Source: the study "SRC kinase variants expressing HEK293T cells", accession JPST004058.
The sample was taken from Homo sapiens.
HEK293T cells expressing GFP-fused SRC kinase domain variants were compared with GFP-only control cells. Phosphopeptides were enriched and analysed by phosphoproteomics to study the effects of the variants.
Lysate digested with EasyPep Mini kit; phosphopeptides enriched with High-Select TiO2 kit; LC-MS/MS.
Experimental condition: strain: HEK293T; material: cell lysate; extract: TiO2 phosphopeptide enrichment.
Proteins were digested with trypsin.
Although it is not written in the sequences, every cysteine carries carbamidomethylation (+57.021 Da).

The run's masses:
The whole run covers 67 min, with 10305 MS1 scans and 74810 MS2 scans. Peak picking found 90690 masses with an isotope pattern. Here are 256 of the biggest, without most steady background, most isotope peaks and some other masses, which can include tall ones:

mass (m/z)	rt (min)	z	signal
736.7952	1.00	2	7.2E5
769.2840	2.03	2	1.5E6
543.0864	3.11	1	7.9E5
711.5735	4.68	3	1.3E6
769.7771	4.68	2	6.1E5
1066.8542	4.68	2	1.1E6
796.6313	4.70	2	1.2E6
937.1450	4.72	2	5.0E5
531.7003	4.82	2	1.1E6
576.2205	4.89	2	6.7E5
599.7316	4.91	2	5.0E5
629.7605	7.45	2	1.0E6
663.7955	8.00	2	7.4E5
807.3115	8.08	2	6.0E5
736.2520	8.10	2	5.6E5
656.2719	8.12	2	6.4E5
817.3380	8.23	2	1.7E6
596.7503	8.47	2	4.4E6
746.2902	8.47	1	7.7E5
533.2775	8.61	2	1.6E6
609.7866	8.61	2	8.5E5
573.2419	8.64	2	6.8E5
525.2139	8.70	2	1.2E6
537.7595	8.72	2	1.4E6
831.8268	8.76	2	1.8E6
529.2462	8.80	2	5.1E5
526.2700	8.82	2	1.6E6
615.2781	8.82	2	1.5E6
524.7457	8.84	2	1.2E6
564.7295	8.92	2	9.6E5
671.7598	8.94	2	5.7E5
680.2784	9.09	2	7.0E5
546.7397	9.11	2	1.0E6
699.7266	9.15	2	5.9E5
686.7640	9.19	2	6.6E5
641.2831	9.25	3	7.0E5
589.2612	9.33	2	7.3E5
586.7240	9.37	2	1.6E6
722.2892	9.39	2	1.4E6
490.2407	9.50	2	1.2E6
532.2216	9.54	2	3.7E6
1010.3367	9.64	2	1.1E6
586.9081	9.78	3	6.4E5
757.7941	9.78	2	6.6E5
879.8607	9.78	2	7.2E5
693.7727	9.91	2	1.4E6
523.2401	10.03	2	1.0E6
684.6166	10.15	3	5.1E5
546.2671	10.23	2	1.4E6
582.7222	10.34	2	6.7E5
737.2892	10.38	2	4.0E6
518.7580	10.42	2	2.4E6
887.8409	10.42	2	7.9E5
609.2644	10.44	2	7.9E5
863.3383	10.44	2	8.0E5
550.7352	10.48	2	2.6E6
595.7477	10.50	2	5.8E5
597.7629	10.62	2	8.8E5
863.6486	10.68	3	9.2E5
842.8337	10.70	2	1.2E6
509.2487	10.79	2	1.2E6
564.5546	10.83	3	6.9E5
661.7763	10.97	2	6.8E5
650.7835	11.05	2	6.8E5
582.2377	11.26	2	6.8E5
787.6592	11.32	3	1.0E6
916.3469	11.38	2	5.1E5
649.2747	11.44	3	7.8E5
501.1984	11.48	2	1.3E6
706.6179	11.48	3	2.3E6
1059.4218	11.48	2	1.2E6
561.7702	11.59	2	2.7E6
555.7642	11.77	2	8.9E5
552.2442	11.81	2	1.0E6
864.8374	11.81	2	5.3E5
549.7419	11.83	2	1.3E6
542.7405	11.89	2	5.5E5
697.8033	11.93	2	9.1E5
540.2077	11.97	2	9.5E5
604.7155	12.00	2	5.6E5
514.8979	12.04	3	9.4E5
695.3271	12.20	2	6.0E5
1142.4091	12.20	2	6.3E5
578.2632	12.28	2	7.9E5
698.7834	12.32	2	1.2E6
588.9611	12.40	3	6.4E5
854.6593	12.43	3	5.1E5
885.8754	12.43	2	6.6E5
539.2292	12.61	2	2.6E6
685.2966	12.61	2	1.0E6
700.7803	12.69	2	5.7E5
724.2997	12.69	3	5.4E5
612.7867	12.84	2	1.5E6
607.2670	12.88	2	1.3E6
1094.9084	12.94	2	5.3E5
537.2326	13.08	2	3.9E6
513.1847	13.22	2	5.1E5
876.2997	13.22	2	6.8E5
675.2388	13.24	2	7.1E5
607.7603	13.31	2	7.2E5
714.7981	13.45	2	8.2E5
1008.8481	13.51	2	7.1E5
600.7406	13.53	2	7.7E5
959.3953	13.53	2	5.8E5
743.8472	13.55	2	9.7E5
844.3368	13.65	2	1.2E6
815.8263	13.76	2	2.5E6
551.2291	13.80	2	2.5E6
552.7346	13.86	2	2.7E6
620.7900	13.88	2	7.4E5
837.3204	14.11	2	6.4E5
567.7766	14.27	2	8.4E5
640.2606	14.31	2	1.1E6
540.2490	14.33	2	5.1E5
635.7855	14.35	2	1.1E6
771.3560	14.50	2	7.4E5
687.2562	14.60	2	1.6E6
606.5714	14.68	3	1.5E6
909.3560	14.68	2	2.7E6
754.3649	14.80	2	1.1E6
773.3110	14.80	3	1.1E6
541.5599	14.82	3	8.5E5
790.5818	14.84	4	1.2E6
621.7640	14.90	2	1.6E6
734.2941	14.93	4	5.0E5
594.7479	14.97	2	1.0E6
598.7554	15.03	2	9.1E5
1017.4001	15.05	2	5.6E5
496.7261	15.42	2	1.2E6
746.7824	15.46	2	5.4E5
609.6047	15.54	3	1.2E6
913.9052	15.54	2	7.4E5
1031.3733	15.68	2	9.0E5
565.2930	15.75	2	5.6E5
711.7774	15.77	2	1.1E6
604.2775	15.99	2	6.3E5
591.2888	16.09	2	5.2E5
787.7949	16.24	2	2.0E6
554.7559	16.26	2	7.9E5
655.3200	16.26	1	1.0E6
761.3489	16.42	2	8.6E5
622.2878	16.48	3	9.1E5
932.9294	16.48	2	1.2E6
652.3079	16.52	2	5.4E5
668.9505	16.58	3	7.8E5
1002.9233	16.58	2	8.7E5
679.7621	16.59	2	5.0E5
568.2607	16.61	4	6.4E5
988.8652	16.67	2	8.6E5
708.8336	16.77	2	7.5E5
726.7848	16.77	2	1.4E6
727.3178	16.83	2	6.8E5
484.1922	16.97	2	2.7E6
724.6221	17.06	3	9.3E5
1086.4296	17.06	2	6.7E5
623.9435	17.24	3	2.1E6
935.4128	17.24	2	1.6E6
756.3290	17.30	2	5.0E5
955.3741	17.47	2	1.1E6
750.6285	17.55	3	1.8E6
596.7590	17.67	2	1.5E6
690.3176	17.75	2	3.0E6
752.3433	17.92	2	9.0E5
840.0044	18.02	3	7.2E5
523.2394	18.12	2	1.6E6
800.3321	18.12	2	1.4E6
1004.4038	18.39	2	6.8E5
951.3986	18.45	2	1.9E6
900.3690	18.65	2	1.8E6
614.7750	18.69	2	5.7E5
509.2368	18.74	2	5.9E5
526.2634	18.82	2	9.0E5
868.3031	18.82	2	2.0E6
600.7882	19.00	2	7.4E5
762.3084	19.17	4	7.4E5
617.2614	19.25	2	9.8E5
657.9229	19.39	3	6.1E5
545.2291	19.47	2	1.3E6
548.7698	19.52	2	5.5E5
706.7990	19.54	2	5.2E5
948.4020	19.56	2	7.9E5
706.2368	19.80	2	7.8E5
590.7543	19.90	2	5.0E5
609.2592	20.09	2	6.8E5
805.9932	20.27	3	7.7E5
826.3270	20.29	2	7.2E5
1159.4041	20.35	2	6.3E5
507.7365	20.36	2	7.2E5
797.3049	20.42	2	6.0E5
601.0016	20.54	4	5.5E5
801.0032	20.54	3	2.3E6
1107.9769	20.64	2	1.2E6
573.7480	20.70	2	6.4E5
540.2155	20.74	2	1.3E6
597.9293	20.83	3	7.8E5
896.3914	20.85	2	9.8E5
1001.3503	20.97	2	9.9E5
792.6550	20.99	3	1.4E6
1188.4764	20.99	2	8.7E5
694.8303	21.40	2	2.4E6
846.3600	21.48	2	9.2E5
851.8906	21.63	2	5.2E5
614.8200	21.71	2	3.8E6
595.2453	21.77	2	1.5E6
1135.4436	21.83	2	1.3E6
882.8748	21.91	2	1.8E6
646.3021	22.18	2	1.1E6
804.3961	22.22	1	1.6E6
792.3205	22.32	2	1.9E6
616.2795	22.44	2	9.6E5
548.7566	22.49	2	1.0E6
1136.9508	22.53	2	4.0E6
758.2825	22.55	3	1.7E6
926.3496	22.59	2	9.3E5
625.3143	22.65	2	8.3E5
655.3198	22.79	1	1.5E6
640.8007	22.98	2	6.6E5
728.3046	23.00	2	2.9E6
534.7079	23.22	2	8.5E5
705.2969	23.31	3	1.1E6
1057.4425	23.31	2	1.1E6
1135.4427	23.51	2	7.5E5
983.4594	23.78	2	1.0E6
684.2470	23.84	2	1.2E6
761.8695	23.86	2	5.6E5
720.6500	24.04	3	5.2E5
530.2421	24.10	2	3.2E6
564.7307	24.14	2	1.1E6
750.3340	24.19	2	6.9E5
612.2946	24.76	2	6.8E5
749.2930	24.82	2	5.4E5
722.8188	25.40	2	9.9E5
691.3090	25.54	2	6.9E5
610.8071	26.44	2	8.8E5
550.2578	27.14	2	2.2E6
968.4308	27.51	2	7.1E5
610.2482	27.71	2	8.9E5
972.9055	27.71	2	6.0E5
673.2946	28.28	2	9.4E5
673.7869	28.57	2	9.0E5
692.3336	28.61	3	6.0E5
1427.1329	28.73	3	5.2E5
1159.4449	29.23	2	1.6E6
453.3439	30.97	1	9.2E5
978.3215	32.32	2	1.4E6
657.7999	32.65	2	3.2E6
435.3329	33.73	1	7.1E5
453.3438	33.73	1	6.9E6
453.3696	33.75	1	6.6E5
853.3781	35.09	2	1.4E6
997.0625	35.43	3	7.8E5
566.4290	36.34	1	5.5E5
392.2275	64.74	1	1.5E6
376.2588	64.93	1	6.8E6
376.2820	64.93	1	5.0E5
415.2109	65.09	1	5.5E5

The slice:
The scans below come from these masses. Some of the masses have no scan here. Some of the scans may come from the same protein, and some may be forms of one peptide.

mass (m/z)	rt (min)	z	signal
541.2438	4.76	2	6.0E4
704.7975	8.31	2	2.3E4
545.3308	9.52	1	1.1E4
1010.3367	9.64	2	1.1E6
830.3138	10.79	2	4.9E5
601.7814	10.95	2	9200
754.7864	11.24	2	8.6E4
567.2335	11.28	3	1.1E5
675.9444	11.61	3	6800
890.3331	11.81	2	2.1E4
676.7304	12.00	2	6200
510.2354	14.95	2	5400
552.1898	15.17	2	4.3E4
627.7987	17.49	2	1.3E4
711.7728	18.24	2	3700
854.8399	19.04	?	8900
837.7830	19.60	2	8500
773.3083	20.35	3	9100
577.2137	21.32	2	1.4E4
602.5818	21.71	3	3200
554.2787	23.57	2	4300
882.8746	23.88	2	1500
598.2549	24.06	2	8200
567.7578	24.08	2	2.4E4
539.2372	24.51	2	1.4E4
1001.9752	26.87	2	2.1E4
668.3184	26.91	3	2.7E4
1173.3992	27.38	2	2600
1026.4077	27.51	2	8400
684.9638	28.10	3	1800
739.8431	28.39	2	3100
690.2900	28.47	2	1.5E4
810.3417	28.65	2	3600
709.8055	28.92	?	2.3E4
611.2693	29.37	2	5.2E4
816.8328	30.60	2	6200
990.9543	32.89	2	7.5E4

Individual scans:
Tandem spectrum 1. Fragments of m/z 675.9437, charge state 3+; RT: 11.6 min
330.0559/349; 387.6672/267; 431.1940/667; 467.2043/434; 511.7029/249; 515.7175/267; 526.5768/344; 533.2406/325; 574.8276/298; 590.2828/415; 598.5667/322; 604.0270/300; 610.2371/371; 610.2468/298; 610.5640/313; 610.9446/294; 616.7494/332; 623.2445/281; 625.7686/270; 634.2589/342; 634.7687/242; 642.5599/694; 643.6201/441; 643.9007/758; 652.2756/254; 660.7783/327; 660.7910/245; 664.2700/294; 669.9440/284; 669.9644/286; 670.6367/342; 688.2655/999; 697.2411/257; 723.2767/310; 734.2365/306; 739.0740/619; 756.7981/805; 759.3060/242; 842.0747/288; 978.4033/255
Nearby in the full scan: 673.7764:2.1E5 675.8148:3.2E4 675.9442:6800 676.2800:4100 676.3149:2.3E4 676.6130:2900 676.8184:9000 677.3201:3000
Likeliest peptide: YRGDTSQAADDSASTTGS[Phospho]R, probability 25%; else YRGDTSQAADDSASTT[Phospho]GSR, probability 20%; else YRGDTSQAADDSAST[Phospho]TGSR, probability 10%
Labelled peaks, assuming the first: 688.2655: y6, 759.3060: y7, 533.2406: b10^2, 634.2589: b12^2, 590.2828: y6-H3PO4, 978.4033: y10-H3PO4, 431.1940: b8-H2O^2, 467.2043: b9-NH3^2, 660.7783: b13-H2O^2, 669.9440: prec-H2O^3

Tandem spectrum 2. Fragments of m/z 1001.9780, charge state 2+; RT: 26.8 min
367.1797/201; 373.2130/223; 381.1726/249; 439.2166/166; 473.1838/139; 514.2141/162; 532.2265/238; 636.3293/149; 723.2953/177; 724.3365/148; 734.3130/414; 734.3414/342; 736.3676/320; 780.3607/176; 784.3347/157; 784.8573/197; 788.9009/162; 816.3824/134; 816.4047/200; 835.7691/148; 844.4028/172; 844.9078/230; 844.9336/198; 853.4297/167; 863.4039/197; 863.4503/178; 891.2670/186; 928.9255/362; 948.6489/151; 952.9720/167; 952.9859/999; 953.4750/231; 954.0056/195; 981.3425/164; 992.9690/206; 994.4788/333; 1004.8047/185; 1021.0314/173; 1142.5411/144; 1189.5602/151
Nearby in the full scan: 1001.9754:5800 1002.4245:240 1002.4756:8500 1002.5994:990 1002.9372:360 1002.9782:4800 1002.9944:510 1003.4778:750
Likeliest peptide: SLDSEPSVPSAAKPPS[Phospho]PEK, probability 90%
Labelled peaks: 373.2130: y3, 734.3130: y6, 736.3676: y14^2, 844.4028: y16^2, 532.2265: b5, 928.9255: b18^2, 636.3293: y6-H3PO4, 514.2141: b5-H2O, 952.9859: prec-H3PO4^2, 992.9690: prec-H2O^2, 844.9078: y16^2 13C

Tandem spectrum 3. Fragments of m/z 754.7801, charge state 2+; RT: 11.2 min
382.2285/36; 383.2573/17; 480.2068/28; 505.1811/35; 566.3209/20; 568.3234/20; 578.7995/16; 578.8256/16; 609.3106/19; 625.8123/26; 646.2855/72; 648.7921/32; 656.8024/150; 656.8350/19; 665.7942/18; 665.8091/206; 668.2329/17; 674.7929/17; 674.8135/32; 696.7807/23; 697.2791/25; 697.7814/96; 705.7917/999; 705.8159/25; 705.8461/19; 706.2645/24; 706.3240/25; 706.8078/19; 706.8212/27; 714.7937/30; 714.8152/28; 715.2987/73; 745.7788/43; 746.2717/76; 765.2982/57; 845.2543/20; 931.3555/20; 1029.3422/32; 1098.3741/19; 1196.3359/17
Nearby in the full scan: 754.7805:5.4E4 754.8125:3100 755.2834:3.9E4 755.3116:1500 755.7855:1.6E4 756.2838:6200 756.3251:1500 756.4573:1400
Likeliest peptide: RRS[Phospho]PS[Phospho]PYY[Phospho]SR, probability 75%; else RRS[Phospho]PS[Phospho]PYYS[Phospho]R, probability 10%; else RRS[Phospho]PS[Phospho]PY[Phospho]YSR, probability 10%
Labelled peaks, assuming the first: 505.1811: y3, 668.2329: y4, 765.2982: y5, 1029.3422: y7, 1196.3359: y8, 480.2068: b3, 931.3555: y7-H3PO4, 1098.3741: y8-H3PO4, 382.2285: b3-H3PO4, 646.2855: b5-H3PO4, 705.7917: prec-H3PO4^2, 745.7788: prec-H2O^2, 746.2717: prec-NH3^2

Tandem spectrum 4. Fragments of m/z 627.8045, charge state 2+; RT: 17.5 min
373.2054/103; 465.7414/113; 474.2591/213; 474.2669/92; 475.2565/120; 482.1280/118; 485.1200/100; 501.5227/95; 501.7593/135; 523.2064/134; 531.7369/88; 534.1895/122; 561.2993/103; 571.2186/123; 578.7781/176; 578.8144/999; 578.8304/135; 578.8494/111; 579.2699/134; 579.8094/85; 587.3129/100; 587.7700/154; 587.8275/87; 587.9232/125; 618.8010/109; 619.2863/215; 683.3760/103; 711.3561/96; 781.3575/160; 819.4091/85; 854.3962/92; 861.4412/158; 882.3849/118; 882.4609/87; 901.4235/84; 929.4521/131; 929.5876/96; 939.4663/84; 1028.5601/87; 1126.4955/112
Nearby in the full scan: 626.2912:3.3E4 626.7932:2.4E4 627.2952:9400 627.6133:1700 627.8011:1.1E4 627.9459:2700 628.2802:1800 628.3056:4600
Likeliest peptide: KVS[Phospho]GTLDTPEK, probability 55%; else KVSGT[Phospho]LDTPEK, probability 35%
Labelled peaks, assuming the first: 373.2054: y3, 474.2591: y4, 1126.4955: y10, 781.3575: b7, 882.3849: b8, 929.4521: y9-H3PO4, 683.3760: b7-H3PO4, 854.3962: a8, 578.8144: prec-H3PO4^2, 618.8010: prec-H2O^2, 619.2863: prec-NH3^2

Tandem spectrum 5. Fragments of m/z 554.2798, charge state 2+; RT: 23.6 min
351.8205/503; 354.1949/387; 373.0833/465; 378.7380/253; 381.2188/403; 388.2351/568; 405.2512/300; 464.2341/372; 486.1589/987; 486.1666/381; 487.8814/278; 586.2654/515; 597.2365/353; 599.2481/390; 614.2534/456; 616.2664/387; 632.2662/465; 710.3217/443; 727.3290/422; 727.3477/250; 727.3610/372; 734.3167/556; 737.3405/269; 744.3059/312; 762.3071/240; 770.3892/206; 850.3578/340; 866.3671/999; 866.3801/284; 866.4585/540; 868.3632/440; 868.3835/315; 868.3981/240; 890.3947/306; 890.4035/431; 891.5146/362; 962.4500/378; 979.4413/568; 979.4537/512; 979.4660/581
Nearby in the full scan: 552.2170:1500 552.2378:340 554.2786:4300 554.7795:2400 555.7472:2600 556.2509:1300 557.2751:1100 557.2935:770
Likeliest peptide: KLEY[Phospho]IYAK, probability 98%
Labelled peaks: 381.2188: y3, 737.3405: y5, 866.3671: y6, 979.4537: y7, 614.2534: b4, 727.3477: b5, 890.4035: b6, 597.2365: b4-NH3, 710.3217: b5-NH3, 586.2654: a4, 486.1666: LEY[Phospho] internal, 599.2481: LEY[Phospho]I internal

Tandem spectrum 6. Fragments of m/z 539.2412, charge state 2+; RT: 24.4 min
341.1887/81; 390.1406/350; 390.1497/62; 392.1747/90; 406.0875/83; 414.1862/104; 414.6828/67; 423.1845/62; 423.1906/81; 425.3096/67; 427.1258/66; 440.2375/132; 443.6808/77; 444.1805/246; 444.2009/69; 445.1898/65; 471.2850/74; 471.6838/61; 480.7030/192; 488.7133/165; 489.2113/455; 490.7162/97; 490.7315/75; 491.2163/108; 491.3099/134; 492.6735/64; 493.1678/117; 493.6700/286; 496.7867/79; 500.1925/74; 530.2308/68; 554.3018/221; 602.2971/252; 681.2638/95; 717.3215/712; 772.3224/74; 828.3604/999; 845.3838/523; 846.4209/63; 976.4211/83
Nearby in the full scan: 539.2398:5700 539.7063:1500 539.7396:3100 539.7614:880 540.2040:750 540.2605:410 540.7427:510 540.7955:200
Likeliest peptide: TMQDIVY[Phospho]K, probability 99%
Labelled peaks: 390.1406: y2, 489.2113: y3, 602.2971: y4, 717.3215: y5, 845.3838: y6, 423.1906: y6^2, 976.4211: y7, 488.7133: y7^2, 828.3604: y6-NH3, 414.1862: y6-H2O^2, 414.6828: y6-NH3^2, 530.2308: prec-H2O^2

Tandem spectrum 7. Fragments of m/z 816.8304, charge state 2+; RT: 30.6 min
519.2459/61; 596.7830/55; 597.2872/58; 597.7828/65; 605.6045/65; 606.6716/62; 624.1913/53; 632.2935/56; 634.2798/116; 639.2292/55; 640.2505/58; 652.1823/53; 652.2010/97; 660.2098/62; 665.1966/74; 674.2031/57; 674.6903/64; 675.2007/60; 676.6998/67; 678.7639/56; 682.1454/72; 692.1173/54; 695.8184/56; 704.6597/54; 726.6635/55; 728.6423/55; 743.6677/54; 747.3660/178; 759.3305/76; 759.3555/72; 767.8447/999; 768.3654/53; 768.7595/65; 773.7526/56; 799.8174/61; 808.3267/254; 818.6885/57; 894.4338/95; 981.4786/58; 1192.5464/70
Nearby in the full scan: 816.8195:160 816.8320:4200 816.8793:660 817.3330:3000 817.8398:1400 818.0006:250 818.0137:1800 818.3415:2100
Likeliest peptide: GSES[Phospho]PNSFLDQESR, probability 95%
Labelled peaks: 519.2459: y4, 634.2798: y5, 747.3660: y6, 894.4338: y7, 981.4786: y8, 1192.5464: y10, 596.7830: y10^2, 652.2010: b6, 695.8184: y12-H3PO4^2, 767.8447: prec-H3PO4^2, 808.3267: prec-NH3^2, 597.2872: y10^2 13C

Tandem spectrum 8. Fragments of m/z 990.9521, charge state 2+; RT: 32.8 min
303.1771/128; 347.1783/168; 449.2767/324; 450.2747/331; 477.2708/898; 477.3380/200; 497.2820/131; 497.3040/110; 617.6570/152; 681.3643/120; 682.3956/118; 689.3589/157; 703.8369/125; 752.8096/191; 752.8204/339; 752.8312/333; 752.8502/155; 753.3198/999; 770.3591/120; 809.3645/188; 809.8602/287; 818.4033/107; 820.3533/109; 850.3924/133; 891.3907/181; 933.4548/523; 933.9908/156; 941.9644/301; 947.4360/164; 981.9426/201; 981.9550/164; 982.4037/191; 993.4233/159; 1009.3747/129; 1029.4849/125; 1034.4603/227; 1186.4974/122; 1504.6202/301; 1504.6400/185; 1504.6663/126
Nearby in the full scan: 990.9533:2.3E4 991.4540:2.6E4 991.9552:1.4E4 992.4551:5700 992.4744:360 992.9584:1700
Likeliest peptide: ISYIPDEEVSS[Phospho]PSPPQR, probability 80%; else ISYIPDEEVS[Phospho]SPSPPQR, probability 15%
Labelled peaks, assuming the first: 303.1771: y2, 497.2820: y4, 681.3643: y6, 1034.4603: y9, 1504.6400: y13, 752.8204: y13^2, 809.3645: y14^2, 477.2708: b4, 689.3589: b6, 818.4033: b7, 947.4360: b8, 703.8369: y13-H3PO4^2, 449.2767: a4, 941.9644: prec-H3PO4^2, 981.9426: prec-H2O^2, 809.8602: y14^2 13C

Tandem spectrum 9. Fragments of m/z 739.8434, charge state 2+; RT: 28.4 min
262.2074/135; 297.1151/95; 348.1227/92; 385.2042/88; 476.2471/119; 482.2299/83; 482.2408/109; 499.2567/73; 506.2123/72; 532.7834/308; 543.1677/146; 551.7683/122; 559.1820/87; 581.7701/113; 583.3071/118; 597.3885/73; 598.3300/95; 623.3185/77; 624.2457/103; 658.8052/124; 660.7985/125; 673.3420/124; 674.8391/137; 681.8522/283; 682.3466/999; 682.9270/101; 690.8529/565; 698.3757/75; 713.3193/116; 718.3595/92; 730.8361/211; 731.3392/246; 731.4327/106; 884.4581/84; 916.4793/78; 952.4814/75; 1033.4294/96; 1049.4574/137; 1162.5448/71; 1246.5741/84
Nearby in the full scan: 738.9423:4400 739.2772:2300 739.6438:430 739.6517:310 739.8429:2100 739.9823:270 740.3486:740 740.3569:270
Likeliest peptide: QSTIS[Phospho]PSTSYSLK, probability 85%
Labelled peaks: 698.3757: y6, 1049.4574: y9, 1162.5448: y10, 581.7701: y10^2, 476.2471: y9-H3PO4^2, 532.7834: y10-H3PO4^2, 1246.5741: y11-NH3, 583.3071: y11-H3PO4^2, 499.2567: b5-H3PO4, 690.8529: prec-H3PO4^2, 730.8361: prec-H2O^2, 731.3392: prec-NH3^2

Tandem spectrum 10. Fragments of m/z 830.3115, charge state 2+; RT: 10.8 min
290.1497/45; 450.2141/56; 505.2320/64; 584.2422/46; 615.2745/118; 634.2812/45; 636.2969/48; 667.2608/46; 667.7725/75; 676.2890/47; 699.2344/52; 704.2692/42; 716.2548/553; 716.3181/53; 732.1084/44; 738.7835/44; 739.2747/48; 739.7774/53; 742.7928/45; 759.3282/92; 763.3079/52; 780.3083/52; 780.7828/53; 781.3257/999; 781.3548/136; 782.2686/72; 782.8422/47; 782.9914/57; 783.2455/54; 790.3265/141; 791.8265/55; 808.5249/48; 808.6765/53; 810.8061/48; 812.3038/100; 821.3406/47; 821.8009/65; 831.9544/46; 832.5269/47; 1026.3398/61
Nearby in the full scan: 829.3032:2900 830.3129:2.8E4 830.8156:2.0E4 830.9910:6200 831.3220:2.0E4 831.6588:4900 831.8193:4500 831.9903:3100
Likeliest peptide: IDDRDS[Phospho]DEEGASDR, probability 99%
Labelled peaks: 290.1497: y2, 505.2320: y5, 634.2812: y6, 763.3079: y7, 716.2548: y12^2, 615.2745: b5, 782.2686: b6, 1026.3398: b8, 667.2608: y12-H3PO4^2, 781.3257: prec-H3PO4^2, 821.8009: prec-NH3^2

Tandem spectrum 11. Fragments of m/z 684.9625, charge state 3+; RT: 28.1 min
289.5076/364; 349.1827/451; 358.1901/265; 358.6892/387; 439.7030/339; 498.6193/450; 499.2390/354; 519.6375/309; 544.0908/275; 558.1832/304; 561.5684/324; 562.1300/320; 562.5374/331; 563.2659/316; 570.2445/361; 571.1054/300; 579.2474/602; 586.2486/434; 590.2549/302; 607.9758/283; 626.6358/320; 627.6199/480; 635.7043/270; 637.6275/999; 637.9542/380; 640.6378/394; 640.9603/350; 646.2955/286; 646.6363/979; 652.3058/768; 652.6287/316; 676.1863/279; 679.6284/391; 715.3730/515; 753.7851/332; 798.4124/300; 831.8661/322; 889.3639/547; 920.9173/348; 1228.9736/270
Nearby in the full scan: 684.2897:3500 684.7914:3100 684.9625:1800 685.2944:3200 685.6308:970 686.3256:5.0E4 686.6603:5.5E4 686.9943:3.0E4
Likeliest peptide: LDRSFLEDT[Phospho]T[Phospho]PARDEK, probability 45%; else LDRS[Phospho]FLEDTT[Phospho]PARDEK, probability 30%; else LDRS[Phospho]FLEDT[Phospho]TPARDEK, probability 15%
Labelled peaks, assuming the first: 715.3730: y6, 358.1901: y6^2, 579.2474: b9^2, 889.3639: b14^2, 349.1827: y6-H2O^2, 798.4124: y7-H3PO4, 570.2445: b9-H2O^2, 652.3058: prec-H3PO4^3

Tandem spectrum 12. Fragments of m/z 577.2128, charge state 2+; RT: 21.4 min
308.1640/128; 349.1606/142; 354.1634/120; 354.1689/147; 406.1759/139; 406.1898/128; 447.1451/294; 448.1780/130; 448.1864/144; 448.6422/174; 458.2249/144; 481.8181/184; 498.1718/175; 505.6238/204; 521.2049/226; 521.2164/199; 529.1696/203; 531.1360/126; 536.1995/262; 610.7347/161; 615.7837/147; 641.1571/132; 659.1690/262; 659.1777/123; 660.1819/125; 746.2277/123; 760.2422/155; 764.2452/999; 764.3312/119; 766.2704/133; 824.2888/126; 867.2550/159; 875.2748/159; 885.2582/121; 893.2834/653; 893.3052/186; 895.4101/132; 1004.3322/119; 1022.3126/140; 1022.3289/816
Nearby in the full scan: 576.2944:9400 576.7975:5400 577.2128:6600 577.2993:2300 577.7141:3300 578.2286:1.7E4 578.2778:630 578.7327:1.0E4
Likeliest peptide: HPGGGDY[Phospho]EEL, probability 98%
Labelled peaks: 349.1606: b4, 406.1898: b5, 521.2049: b6, 764.2452: b7, 893.2834: b8, 447.1451: b8^2, 1022.3289: b9, 746.2277: b7-H2O, 875.2748: b8-H2O, 1004.3322: b9-H2O

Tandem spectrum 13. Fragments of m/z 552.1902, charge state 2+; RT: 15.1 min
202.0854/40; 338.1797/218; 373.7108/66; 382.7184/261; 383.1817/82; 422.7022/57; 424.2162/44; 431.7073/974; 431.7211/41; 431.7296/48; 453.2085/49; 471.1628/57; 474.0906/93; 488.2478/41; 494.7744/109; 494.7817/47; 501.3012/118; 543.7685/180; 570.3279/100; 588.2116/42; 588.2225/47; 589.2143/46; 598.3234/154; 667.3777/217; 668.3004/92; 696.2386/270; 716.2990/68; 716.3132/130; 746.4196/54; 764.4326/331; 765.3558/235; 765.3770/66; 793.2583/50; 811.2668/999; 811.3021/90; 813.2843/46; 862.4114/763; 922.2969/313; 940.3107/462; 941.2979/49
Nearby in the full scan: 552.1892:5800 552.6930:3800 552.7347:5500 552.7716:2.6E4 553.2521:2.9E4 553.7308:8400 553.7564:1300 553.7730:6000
Likeliest peptide: YEDY[Phospho]DYR, probability 99%
Labelled peaks: 338.1797: y2, 453.2085: y3, 696.2386: y4, 811.2668: y5, 940.3107: y6, 793.2583: y5-H2O, 922.2969: y6-H2O, 474.0906: DY[Phospho]D internal

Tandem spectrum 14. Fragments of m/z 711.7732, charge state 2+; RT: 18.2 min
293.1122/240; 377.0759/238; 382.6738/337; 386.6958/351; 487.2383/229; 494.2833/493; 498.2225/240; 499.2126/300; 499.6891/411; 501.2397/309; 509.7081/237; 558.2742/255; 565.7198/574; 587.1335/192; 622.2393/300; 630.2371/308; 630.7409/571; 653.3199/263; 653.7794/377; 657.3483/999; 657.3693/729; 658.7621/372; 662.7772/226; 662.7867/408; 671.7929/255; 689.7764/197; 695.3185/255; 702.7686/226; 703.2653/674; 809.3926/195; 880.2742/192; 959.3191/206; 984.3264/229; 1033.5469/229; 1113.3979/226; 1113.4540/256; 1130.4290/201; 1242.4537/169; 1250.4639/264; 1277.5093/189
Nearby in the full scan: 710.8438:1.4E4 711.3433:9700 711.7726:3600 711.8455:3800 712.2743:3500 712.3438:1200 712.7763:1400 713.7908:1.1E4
Likeliest peptide: YEDY[Phospho]DYRYR, probability 95%
Labelled peaks: 494.2833: y3, 657.3483: y4, 386.6958: y5^2, 1130.4290: y7, 565.7198: y7^2, 630.2371: y8^2, 293.1122: b2, 499.6891: y6-NH3^2, 1113.3979: y7-NH3, 1242.4537: y8-NH3, 662.7867: prec-H3PO4^2, 702.7686: prec-H2O^2, 703.2653: prec-NH3^2

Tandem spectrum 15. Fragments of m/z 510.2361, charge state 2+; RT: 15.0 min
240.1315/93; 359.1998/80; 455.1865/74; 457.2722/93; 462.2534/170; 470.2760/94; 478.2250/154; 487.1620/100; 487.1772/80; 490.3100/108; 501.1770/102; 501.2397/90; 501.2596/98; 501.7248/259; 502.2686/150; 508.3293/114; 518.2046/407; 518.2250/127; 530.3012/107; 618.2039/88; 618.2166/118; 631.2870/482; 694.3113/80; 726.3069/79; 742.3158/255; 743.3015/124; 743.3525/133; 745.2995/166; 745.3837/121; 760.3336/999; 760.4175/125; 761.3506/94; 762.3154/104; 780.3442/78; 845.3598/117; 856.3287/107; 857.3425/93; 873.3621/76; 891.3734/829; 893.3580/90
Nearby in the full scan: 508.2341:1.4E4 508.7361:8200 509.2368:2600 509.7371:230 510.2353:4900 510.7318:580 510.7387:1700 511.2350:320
Likeliest peptide: KMEIY[Phospho]QK, probability 99%
Labelled peaks: 518.2046: y3, 631.2870: y4, 760.3336: y5, 891.3734: y6, 502.2686: b4, 745.2995: b5, 873.3621: b6, 501.1770: y3-NH3, 742.3158: y5-H2O, 743.3015: y5-NH3, 856.3287: b6-NH3, 501.2397: prec-H2O^2, 501.7248: prec-NH3^2

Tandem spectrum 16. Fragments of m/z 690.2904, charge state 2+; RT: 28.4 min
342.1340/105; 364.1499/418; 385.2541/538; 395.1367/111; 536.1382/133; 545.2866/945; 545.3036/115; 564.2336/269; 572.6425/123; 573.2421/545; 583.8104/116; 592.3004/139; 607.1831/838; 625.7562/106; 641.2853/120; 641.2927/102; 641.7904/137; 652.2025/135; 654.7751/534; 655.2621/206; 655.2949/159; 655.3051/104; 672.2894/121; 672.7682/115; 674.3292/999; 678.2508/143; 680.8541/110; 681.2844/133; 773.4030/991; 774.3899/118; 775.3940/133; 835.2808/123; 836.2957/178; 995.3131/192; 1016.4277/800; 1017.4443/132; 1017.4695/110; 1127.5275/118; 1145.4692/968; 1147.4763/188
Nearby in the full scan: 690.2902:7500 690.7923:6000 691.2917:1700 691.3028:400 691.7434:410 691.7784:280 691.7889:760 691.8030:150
Likeliest peptide: AYEY[Phospho]VECPIR, probability 99%
Labelled peaks: 385.2541: y3, 545.2866: y4, 674.3292: y5, 773.4030: y6, 1016.4277: y7, 1145.4692: y8, 573.2421: y8^2, 654.7751: y9^2, 364.1499: b3, 607.1831: b4, 835.2808: b6, 995.3131: b7, 564.2336: y8-H2O^2, 641.2927: prec-H3PO4^2, 681.2844: prec-H2O^2, 641.7904: prec-H3PO4^2 13C

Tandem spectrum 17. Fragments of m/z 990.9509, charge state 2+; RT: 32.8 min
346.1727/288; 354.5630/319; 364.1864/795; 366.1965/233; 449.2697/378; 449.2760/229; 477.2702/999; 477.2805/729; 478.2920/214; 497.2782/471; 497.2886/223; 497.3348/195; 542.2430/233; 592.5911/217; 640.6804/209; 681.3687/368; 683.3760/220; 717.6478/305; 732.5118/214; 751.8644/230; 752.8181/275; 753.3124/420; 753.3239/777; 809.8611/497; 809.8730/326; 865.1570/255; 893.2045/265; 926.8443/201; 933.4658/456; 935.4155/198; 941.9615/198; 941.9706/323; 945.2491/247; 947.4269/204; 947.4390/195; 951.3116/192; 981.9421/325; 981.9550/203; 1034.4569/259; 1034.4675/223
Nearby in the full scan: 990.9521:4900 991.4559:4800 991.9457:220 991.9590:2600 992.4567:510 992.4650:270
Likeliest peptide: ISYIPDEEVSS[Phospho]PSPPQR, probability 65%; else ISYIPDEEVS[Phospho]SPSPPQR, probability 25%
Labelled peaks, assuming the first: 497.2782: y4, 681.3687: y6, 1034.4675: y9, 752.8181: y13^2, 364.1864: b3, 477.2702: b4, 947.4390: b8, 346.1727: b3-H2O, 449.2760: a4, 941.9615: prec-H3PO4^2, 981.9421: prec-H2O^2

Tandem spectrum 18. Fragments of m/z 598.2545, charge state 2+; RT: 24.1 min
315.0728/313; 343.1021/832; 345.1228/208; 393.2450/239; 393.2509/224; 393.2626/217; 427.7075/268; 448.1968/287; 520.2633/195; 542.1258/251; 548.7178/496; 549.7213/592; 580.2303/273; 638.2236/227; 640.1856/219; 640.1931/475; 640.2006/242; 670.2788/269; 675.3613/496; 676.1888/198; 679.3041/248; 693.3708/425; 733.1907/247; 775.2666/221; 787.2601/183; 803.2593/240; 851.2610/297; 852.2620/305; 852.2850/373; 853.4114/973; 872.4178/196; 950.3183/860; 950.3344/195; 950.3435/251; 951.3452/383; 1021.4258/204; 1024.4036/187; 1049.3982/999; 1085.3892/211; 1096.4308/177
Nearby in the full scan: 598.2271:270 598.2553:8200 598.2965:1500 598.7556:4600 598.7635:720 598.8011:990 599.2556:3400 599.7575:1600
Likeliest peptide: VY[Phospho]CHYFVK, probability 99%
Labelled peaks: 393.2509: y3, 693.3708: y5, 853.4114: y6, 1096.4308: y7, 548.7178: y7^2, 343.1021: b2, 640.1931: b4, 803.2593: b5, 950.3344: b6, 1049.3982: b7, 775.2666: a5, 448.1968: HYF internal

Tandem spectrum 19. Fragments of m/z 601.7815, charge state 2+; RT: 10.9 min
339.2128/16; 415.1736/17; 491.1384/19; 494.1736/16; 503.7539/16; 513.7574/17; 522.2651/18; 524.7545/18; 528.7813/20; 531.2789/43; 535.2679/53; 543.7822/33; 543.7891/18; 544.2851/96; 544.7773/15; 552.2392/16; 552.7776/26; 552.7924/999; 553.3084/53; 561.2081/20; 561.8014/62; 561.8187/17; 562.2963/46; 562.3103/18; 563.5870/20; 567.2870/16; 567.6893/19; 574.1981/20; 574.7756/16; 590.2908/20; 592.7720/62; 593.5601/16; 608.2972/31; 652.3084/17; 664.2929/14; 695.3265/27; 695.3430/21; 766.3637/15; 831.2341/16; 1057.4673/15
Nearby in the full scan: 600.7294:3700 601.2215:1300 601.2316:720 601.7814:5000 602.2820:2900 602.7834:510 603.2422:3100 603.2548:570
Likeliest peptide: RLS[Phospho]ASSTGSTR, probability 90%
Labelled peaks: 608.2972: y6, 695.3265: y7, 766.3637: y8, 590.2908: y6-H2O, 339.2128: b3-H3PO4, 664.2929: b6-H2O, 552.7924: prec-H3PO4^2, 592.7720: prec-H2O^2

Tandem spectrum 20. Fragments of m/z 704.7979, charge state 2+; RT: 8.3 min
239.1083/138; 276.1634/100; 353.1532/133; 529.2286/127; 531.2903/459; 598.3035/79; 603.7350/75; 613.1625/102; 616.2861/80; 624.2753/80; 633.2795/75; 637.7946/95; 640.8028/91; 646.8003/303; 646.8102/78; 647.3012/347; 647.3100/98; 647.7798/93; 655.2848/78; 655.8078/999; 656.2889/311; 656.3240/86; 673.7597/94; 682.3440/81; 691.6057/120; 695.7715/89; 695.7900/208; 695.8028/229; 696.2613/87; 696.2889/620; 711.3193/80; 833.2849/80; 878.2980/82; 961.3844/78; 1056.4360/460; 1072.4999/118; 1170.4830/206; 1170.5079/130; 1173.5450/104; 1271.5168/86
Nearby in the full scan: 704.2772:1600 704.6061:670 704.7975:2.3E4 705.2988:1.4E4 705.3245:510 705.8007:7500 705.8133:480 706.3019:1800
Likeliest peptide: HTNPSSSS[Phospho]PGTRT, probability 75%; else HTNPSSS[Phospho]SPGTRT, probability 20%
Labelled peaks, assuming the first: 276.1634: y2, 531.2903: y5, 1056.4360: y10, 1170.4830: y11, 1271.5168: y12, 353.1532: b3, 624.2753: b6, 711.3193: b7, 878.2980: b8, 1072.4999: y11-H3PO4, 1173.5450: y12-H3PO4, 655.8078: prec-H3PO4^2, 695.7900: prec-H2O^2, 696.2889: prec-NH3^2

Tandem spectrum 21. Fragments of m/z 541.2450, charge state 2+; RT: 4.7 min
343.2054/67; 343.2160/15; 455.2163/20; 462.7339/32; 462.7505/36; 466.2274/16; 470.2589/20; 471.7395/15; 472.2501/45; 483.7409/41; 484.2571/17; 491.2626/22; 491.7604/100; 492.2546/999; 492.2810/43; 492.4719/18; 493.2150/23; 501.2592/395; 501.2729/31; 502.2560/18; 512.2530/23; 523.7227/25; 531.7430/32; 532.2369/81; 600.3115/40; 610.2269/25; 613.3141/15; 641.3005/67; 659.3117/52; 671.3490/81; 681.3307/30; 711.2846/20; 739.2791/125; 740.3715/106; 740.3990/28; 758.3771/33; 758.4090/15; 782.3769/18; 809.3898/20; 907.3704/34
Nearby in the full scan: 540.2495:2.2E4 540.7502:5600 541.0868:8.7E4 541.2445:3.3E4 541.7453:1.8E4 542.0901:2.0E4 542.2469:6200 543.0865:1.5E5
Likeliest peptide: S[Phospho]RSAQEPAR, probability 80%; else SRS[Phospho]AQEPAR, probability 20%
Labelled peaks, assuming the first: 343.2054: y3, 472.2501: y4, 600.3115: y5, 671.3490: y6, 758.3771: y7, 610.2269: b5, 739.2791: b6, 907.3704: b8, 455.2163: y4-NH3, 740.3715: y7-H2O, 512.2530: b5-H3PO4, 641.3005: b6-H3PO4, 809.3898: b8-H3PO4, 711.2846: a6, 492.2546: prec-H3PO4^2, 532.2369: prec-H2O^2

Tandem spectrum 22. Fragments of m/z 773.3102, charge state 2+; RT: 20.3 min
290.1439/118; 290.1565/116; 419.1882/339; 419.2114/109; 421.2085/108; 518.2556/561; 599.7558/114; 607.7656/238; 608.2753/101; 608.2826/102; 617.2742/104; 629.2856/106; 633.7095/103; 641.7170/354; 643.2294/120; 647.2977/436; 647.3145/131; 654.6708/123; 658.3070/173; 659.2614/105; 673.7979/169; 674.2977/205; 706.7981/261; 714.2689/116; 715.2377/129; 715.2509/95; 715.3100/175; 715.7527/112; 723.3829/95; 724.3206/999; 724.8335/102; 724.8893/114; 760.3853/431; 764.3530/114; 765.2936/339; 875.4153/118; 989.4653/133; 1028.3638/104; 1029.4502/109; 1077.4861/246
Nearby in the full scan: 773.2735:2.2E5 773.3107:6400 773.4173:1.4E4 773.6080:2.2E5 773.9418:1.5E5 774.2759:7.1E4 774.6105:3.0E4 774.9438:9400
Likeliest peptide: TNS[Phospho]SSNDLEVEDR, probability 35%; else TNSSS[Phospho]NDLEVEDR, probability 30%; else TNSS[Phospho]SNDLEVEDR, probability 25%
Labelled peaks, assuming the first: 290.1439: y2, 419.1882: y3, 518.2556: y4, 647.2977: y5, 760.3853: y6, 875.4153: y7, 989.4653: y8, 1028.3638: b9, 629.2856: y5-H2O, 673.7979: y12-H3PO4^2, 714.2689: y12-NH3^2, 1029.4502: b10-H3PO4, 724.3206: prec-H3PO4^2, 674.2977: y12-H3PO4^2 13C

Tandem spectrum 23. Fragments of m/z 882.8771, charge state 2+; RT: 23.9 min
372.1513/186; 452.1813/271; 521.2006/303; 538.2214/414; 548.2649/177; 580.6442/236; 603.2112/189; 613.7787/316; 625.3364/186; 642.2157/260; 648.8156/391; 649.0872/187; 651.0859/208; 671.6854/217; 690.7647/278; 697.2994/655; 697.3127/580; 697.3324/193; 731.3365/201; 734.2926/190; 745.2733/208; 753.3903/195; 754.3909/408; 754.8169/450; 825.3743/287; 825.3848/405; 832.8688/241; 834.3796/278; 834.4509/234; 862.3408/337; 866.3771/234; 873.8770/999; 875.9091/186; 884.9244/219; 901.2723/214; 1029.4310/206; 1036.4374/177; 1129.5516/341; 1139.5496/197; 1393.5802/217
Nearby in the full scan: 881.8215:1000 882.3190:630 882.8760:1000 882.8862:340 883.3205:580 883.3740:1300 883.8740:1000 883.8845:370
Likeliest peptide: QQDPS[Phospho]PGSNLGGGDDLK, probability 60%
Labelled peaks: 1129.5516: y12, 1393.5802: y14, 697.2994: y14^2, 754.8169: y15^2, 372.1513: b3, 452.1813: b4-NH3, 538.2214: b5-H3PO4, 873.8770: prec-H2O^2

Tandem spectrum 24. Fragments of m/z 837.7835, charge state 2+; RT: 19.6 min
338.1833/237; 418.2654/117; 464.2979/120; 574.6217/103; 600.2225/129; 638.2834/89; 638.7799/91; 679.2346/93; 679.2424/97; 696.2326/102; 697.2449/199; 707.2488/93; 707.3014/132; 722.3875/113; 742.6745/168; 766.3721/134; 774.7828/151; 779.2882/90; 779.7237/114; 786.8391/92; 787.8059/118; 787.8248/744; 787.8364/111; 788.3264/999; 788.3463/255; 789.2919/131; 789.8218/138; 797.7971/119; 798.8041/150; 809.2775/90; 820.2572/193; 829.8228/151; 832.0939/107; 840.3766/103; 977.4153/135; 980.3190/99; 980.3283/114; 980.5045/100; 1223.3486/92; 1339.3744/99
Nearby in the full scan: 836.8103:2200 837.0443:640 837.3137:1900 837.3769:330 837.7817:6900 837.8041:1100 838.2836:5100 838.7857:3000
Likeliest peptide: GYDRY[Phospho]EDY[Phospho]DYR, probability 65%; else GY[Phospho]DRYEDY[Phospho]DYR, probability 20%
Labelled peaks, assuming the first: 338.1833: y2, 696.2326: y4, 809.2775: y10^2

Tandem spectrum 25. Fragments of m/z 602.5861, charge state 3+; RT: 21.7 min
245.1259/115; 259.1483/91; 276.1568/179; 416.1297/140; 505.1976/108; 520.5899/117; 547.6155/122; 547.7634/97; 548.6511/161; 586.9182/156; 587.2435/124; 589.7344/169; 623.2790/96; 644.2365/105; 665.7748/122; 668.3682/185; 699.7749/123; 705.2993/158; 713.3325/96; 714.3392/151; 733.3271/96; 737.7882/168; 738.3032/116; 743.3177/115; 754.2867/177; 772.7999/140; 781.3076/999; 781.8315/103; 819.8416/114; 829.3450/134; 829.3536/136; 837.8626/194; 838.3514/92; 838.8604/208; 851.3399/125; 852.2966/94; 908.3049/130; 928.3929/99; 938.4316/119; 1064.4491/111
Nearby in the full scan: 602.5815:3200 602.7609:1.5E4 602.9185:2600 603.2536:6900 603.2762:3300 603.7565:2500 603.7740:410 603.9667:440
Likeliest peptide: MISSGHELTTDY[Phospho]DEK, probability 75%; else MISSGHELT[Phospho]TDYDEK, probability 5%
Labelled peaks, assuming the first: 276.1568: y2, 665.7748: y10^2, 737.7882: y12^2, 781.3076: y13^2, 837.8626: y14^2, 772.7999: y13-NH3^2, 829.3450: y14-NH3^2, 938.4316: b9-H2O

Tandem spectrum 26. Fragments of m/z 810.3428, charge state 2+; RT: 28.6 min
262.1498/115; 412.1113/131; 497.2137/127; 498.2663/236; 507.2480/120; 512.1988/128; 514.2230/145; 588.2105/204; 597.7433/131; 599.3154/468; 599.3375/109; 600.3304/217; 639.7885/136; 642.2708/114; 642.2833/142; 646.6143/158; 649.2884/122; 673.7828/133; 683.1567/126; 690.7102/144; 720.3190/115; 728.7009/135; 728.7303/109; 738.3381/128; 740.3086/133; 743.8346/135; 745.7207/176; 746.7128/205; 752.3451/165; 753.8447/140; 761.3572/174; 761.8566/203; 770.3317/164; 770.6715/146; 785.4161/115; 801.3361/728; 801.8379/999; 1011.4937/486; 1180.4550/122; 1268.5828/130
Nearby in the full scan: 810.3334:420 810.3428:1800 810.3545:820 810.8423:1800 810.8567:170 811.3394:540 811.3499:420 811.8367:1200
Likeliest peptide: QPSS[Phospho]EPEWTPEPR, probability 50%; else QPS[Phospho]SEPEWTPEPR, probability 40%
Labelled peaks, assuming the first: 498.2663: y4, 599.3154: y5, 1011.4937: y8, 761.3572: prec-H3PO4^2, 801.3361: prec-H2O^2, 801.8379: prec-NH3^2, 761.8566: prec-H3PO4^2 13C

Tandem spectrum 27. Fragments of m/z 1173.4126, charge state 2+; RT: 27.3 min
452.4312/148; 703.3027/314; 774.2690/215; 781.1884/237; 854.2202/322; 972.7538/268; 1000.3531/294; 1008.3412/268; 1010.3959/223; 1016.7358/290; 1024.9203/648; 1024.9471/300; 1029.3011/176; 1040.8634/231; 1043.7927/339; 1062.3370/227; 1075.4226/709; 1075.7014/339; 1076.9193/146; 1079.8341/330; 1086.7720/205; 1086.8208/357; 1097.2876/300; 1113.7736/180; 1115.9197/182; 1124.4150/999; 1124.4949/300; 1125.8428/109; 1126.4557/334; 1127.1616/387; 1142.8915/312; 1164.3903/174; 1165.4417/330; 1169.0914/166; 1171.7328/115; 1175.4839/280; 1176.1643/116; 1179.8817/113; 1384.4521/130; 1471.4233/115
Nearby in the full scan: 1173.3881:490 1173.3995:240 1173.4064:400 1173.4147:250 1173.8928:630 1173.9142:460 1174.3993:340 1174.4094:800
Likeliest peptide: no peptide assigned

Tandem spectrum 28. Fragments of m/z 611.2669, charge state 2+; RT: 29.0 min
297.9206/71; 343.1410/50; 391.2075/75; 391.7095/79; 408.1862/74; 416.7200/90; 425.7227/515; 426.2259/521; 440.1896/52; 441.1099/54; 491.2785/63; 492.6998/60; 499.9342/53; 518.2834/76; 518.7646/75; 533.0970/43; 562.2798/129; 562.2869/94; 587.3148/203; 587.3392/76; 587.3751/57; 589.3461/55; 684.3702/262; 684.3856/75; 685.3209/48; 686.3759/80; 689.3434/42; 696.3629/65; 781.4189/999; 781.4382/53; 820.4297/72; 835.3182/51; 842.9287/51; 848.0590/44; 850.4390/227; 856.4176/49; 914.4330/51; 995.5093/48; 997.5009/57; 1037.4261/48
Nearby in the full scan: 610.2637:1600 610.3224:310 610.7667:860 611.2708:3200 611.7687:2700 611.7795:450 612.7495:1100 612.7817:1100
Likeliest peptide: SWS[Phospho]PPPEVSR, probability 98%
Labelled peaks: 587.3148: y5, 684.3702: y6, 781.4189: y7, 391.2075: y7^2, 441.1099: b3, 850.4390: y8-H3PO4, 425.7227: y8-H3PO4^2, 518.7646: y9-H3PO4^2, 343.1410: b3-H3PO4, 440.1896: b4-H3PO4, 562.2798: prec-H3PO4^2, 426.2259: y8-H3PO4^2 13C

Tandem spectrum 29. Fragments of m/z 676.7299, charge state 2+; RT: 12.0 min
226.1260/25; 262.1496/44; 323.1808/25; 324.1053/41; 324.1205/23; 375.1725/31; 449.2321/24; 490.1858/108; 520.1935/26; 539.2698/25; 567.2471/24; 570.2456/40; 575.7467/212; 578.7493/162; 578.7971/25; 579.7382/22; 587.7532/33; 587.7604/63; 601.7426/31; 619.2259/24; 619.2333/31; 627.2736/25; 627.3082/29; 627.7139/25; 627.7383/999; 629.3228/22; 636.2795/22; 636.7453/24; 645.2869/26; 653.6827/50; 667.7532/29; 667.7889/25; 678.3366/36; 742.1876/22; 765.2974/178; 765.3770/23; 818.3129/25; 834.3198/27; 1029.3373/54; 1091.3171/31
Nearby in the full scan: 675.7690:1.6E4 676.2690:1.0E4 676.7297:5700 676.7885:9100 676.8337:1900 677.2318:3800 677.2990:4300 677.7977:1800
Likeliest peptide: RS[Phospho]PS[Phospho]PYY[Phospho]SR, probability 50%; else RS[Phospho]PS[Phospho]PY[Phospho]YSR, probability 40%
Labelled peaks, assuming the first: 262.1496: y2, 765.2974: y5, 1029.3373: y7, 324.1053: b2, 1091.3171: b7, 834.3198: y6-H3PO4, 226.1260: b2-H3PO4, 323.1808: b3-H3PO4, 490.1858: b4-H3PO4, 627.7383: prec-H3PO4^2

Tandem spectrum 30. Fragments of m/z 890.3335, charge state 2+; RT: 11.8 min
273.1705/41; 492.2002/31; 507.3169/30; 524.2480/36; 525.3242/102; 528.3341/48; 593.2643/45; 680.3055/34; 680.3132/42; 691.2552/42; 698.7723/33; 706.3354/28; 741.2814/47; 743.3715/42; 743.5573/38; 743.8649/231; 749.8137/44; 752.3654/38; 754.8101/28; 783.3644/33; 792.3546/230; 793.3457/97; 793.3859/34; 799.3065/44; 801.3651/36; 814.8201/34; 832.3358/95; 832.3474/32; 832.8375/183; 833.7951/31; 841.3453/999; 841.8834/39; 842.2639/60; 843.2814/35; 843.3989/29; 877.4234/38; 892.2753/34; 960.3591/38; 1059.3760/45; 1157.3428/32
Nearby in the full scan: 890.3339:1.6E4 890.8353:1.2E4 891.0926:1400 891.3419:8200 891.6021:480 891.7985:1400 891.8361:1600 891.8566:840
Likeliest peptide: LSGEHS[Phospho]ES[Phospho]ST[Phospho]PRPR, probability 50%; else LSGEHS[Phospho]ESS[Phospho]T[Phospho]PRPR, probability 30%; else LSGEHS[Phospho]ES[Phospho]S[Phospho]TPRPR, probability 10%
Labelled peaks, assuming the first: 525.3242: y4, 706.3354: y5, 793.3859: y6, 960.3591: y7, 833.7951: y13^2, 524.2480: b5, 691.2552: b6, 507.3169: y4-H2O, 741.2814: y12-H3PO4^2, 593.2643: b6-H3PO4, 1157.3428: b10-H3PO4, 841.3453: prec-H3PO4^2

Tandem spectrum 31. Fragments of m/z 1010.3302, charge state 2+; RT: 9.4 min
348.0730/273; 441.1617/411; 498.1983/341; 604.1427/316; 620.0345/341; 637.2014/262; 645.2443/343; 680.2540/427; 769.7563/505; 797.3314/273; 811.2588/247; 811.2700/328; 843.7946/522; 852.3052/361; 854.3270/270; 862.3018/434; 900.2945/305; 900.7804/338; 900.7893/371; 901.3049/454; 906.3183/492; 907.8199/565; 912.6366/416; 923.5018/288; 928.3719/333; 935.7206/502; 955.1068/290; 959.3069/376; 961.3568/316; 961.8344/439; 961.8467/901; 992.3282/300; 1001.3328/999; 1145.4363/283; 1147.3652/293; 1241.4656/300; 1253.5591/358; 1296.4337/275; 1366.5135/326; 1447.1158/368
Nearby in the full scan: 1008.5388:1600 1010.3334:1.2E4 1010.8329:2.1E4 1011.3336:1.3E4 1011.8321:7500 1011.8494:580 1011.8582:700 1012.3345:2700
Likeliest peptide: no reliable match

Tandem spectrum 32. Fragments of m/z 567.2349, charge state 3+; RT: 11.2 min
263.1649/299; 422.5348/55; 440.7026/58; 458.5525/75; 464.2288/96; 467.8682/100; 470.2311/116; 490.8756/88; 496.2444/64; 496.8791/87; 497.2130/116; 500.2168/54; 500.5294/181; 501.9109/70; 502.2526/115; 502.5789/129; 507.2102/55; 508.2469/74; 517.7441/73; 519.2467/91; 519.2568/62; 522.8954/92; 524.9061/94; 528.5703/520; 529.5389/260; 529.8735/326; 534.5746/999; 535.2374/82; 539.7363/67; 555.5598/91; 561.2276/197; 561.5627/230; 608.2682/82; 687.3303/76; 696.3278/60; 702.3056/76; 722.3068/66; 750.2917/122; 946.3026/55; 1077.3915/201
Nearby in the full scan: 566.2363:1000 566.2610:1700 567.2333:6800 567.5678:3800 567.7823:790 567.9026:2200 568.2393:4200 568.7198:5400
Likeliest peptide: LSGEHS[Phospho]ESST[Phospho]PRPR, probability 40%; else LSGEHS[Phospho]ES[Phospho]STPRPR, probability 15%; else LSGEHS[Phospho]ESS[Phospho]TPRPR, probability 15%; else LSGEHSES[Phospho]ST[Phospho]PRPR, probability 10%
Labelled peaks, assuming the first: 263.1649: y4^2, 440.7026: y7^2, 750.2917: y12^2, 500.5294: y12^3, 529.5389: y13^3, 539.7363: y9-H3PO4^2, 608.2682: y10-H3PO4^2, 722.3068: b7-H3PO4, 1077.3915: b10-H3PO4, 534.5746: prec-H3PO4^3, 561.2276: prec-H2O^3, 561.5627: prec-NH3^3, 529.8735: y13^3 13C

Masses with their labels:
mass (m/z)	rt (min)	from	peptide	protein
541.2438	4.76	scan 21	S[Phospho]RSAQEPAR (site uncertain)	DNAJB1
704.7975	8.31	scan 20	HTNPSSSS[Phospho]PGTRT (site uncertain)	TGFBRAP1
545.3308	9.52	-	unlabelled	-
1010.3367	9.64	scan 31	unlabelled	-
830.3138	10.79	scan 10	IDDRDS[Phospho]DEEGASDR	DDX54
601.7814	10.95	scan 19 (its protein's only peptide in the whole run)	RLS[Phospho]ASSTGSTR	BCAR1 (rests on one peptide)
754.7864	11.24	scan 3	RRS[Phospho]PS[Phospho]PYY[Phospho]SR (site uncertain)	TRA2A (or a close relative)
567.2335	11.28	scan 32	LSGEHS[Phospho]ESST[Phospho]PRPR (only a guess)	POGZ, if the peptide is right
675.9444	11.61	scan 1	YRGDTSQAADDSASTTGS[Phospho]R (only a guess)	ZBTB1, if the peptide is right
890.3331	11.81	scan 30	LSGEHS[Phospho]ES[Phospho]ST[Phospho]PRPR (site uncertain)	POGZ
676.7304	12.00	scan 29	RS[Phospho]PS[Phospho]PYY[Phospho]SR (site uncertain)	TRA2A (or a close relative)
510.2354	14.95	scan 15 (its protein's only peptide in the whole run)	KMEIY[Phospho]QK	MNAT1 (rests on one peptide)
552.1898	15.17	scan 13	YEDY[Phospho]DYR	TRA2A
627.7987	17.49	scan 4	KVS[Phospho]GTLDTPEK (site uncertain)	NIFK
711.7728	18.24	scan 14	YEDY[Phospho]DYRYR	TRA2A
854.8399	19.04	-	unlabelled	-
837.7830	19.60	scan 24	GYDRY[Phospho]EDY[Phospho]DYR (site uncertain)	TRA2A
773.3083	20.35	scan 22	TNS[Phospho]SSNDLEVEDR (site uncertain)	SKA3
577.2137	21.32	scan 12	HPGGGDY[Phospho]EEL	RABL6
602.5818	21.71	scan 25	MISSGHELTTDY[Phospho]DEK (site uncertain)	USP34
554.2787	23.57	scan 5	KLEY[Phospho]IYAK	MGA
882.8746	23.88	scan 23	QQDPS[Phospho]PGSNLGGGDDLK (uncertain)	CBFB, if the peptide is right
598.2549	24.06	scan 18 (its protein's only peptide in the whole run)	VY[Phospho]CHYFVK	MRPL22 (rests on one peptide)
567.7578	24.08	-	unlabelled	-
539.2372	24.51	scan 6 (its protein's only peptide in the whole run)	TMQDIVY[Phospho]K	PCGF3 (rests on one peptide)
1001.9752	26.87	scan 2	SLDSEPSVPSAAKPPS[Phospho]PEK	POGZ
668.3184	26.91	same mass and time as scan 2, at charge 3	SLDSEPSVPSAAKPPS[Phospho]PEK	POGZ
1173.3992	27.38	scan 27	unlabelled	-
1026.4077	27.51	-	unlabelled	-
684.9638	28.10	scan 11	LDRSFLEDT[Phospho]T[Phospho]PARDEK (site uncertain)	RABL6
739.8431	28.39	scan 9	QSTIS[Phospho]PSTSYSLK	MGA
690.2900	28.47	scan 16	AYEY[Phospho]VECPIR	HCCS
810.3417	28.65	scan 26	QPSS[Phospho]EPEWTPEPR (site uncertain)	PRRC2B
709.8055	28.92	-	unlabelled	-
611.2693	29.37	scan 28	SWS[Phospho]PPPEVSR	ACSS2
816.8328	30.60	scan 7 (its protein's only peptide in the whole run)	GSES[Phospho]PNSFLDQESR	CNK3/IPCEF1 (or a close relative) (rests on one peptide)
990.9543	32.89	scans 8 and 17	ISYIPDEEVSS[Phospho]PSPPQR (site uncertain)	IGF2BP2

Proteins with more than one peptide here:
- Scans 2 and 30: 2 peptides of Pogo transposable element with ZNF domain (POGZ, Q7Z3K3). These scans cover residues 410-428 and 1359-1372 of its 1410 residues. Scan 32 may belong here too.
- Scans 3, 13, 14, 24 and 29: 5 peptides of Transformer-2 protein homolog alpha (TRA2A, Q13595). These scans cover residues 245-267 of its 282 residues. 2 of the peptides could also come from a close relative.
- Scans 5 and 9: 2 peptides of MAX gene-associated protein (MGA, Q8IWI9). These scans cover residues 875-887 and 2513-2520 of its 3065 residues.
- Scans 11 and 12: 2 peptides of Rab-like protein 6 (RABL6, Q3YEC7). These scans cover residues 399-414 and 720-729 of its 729 residues.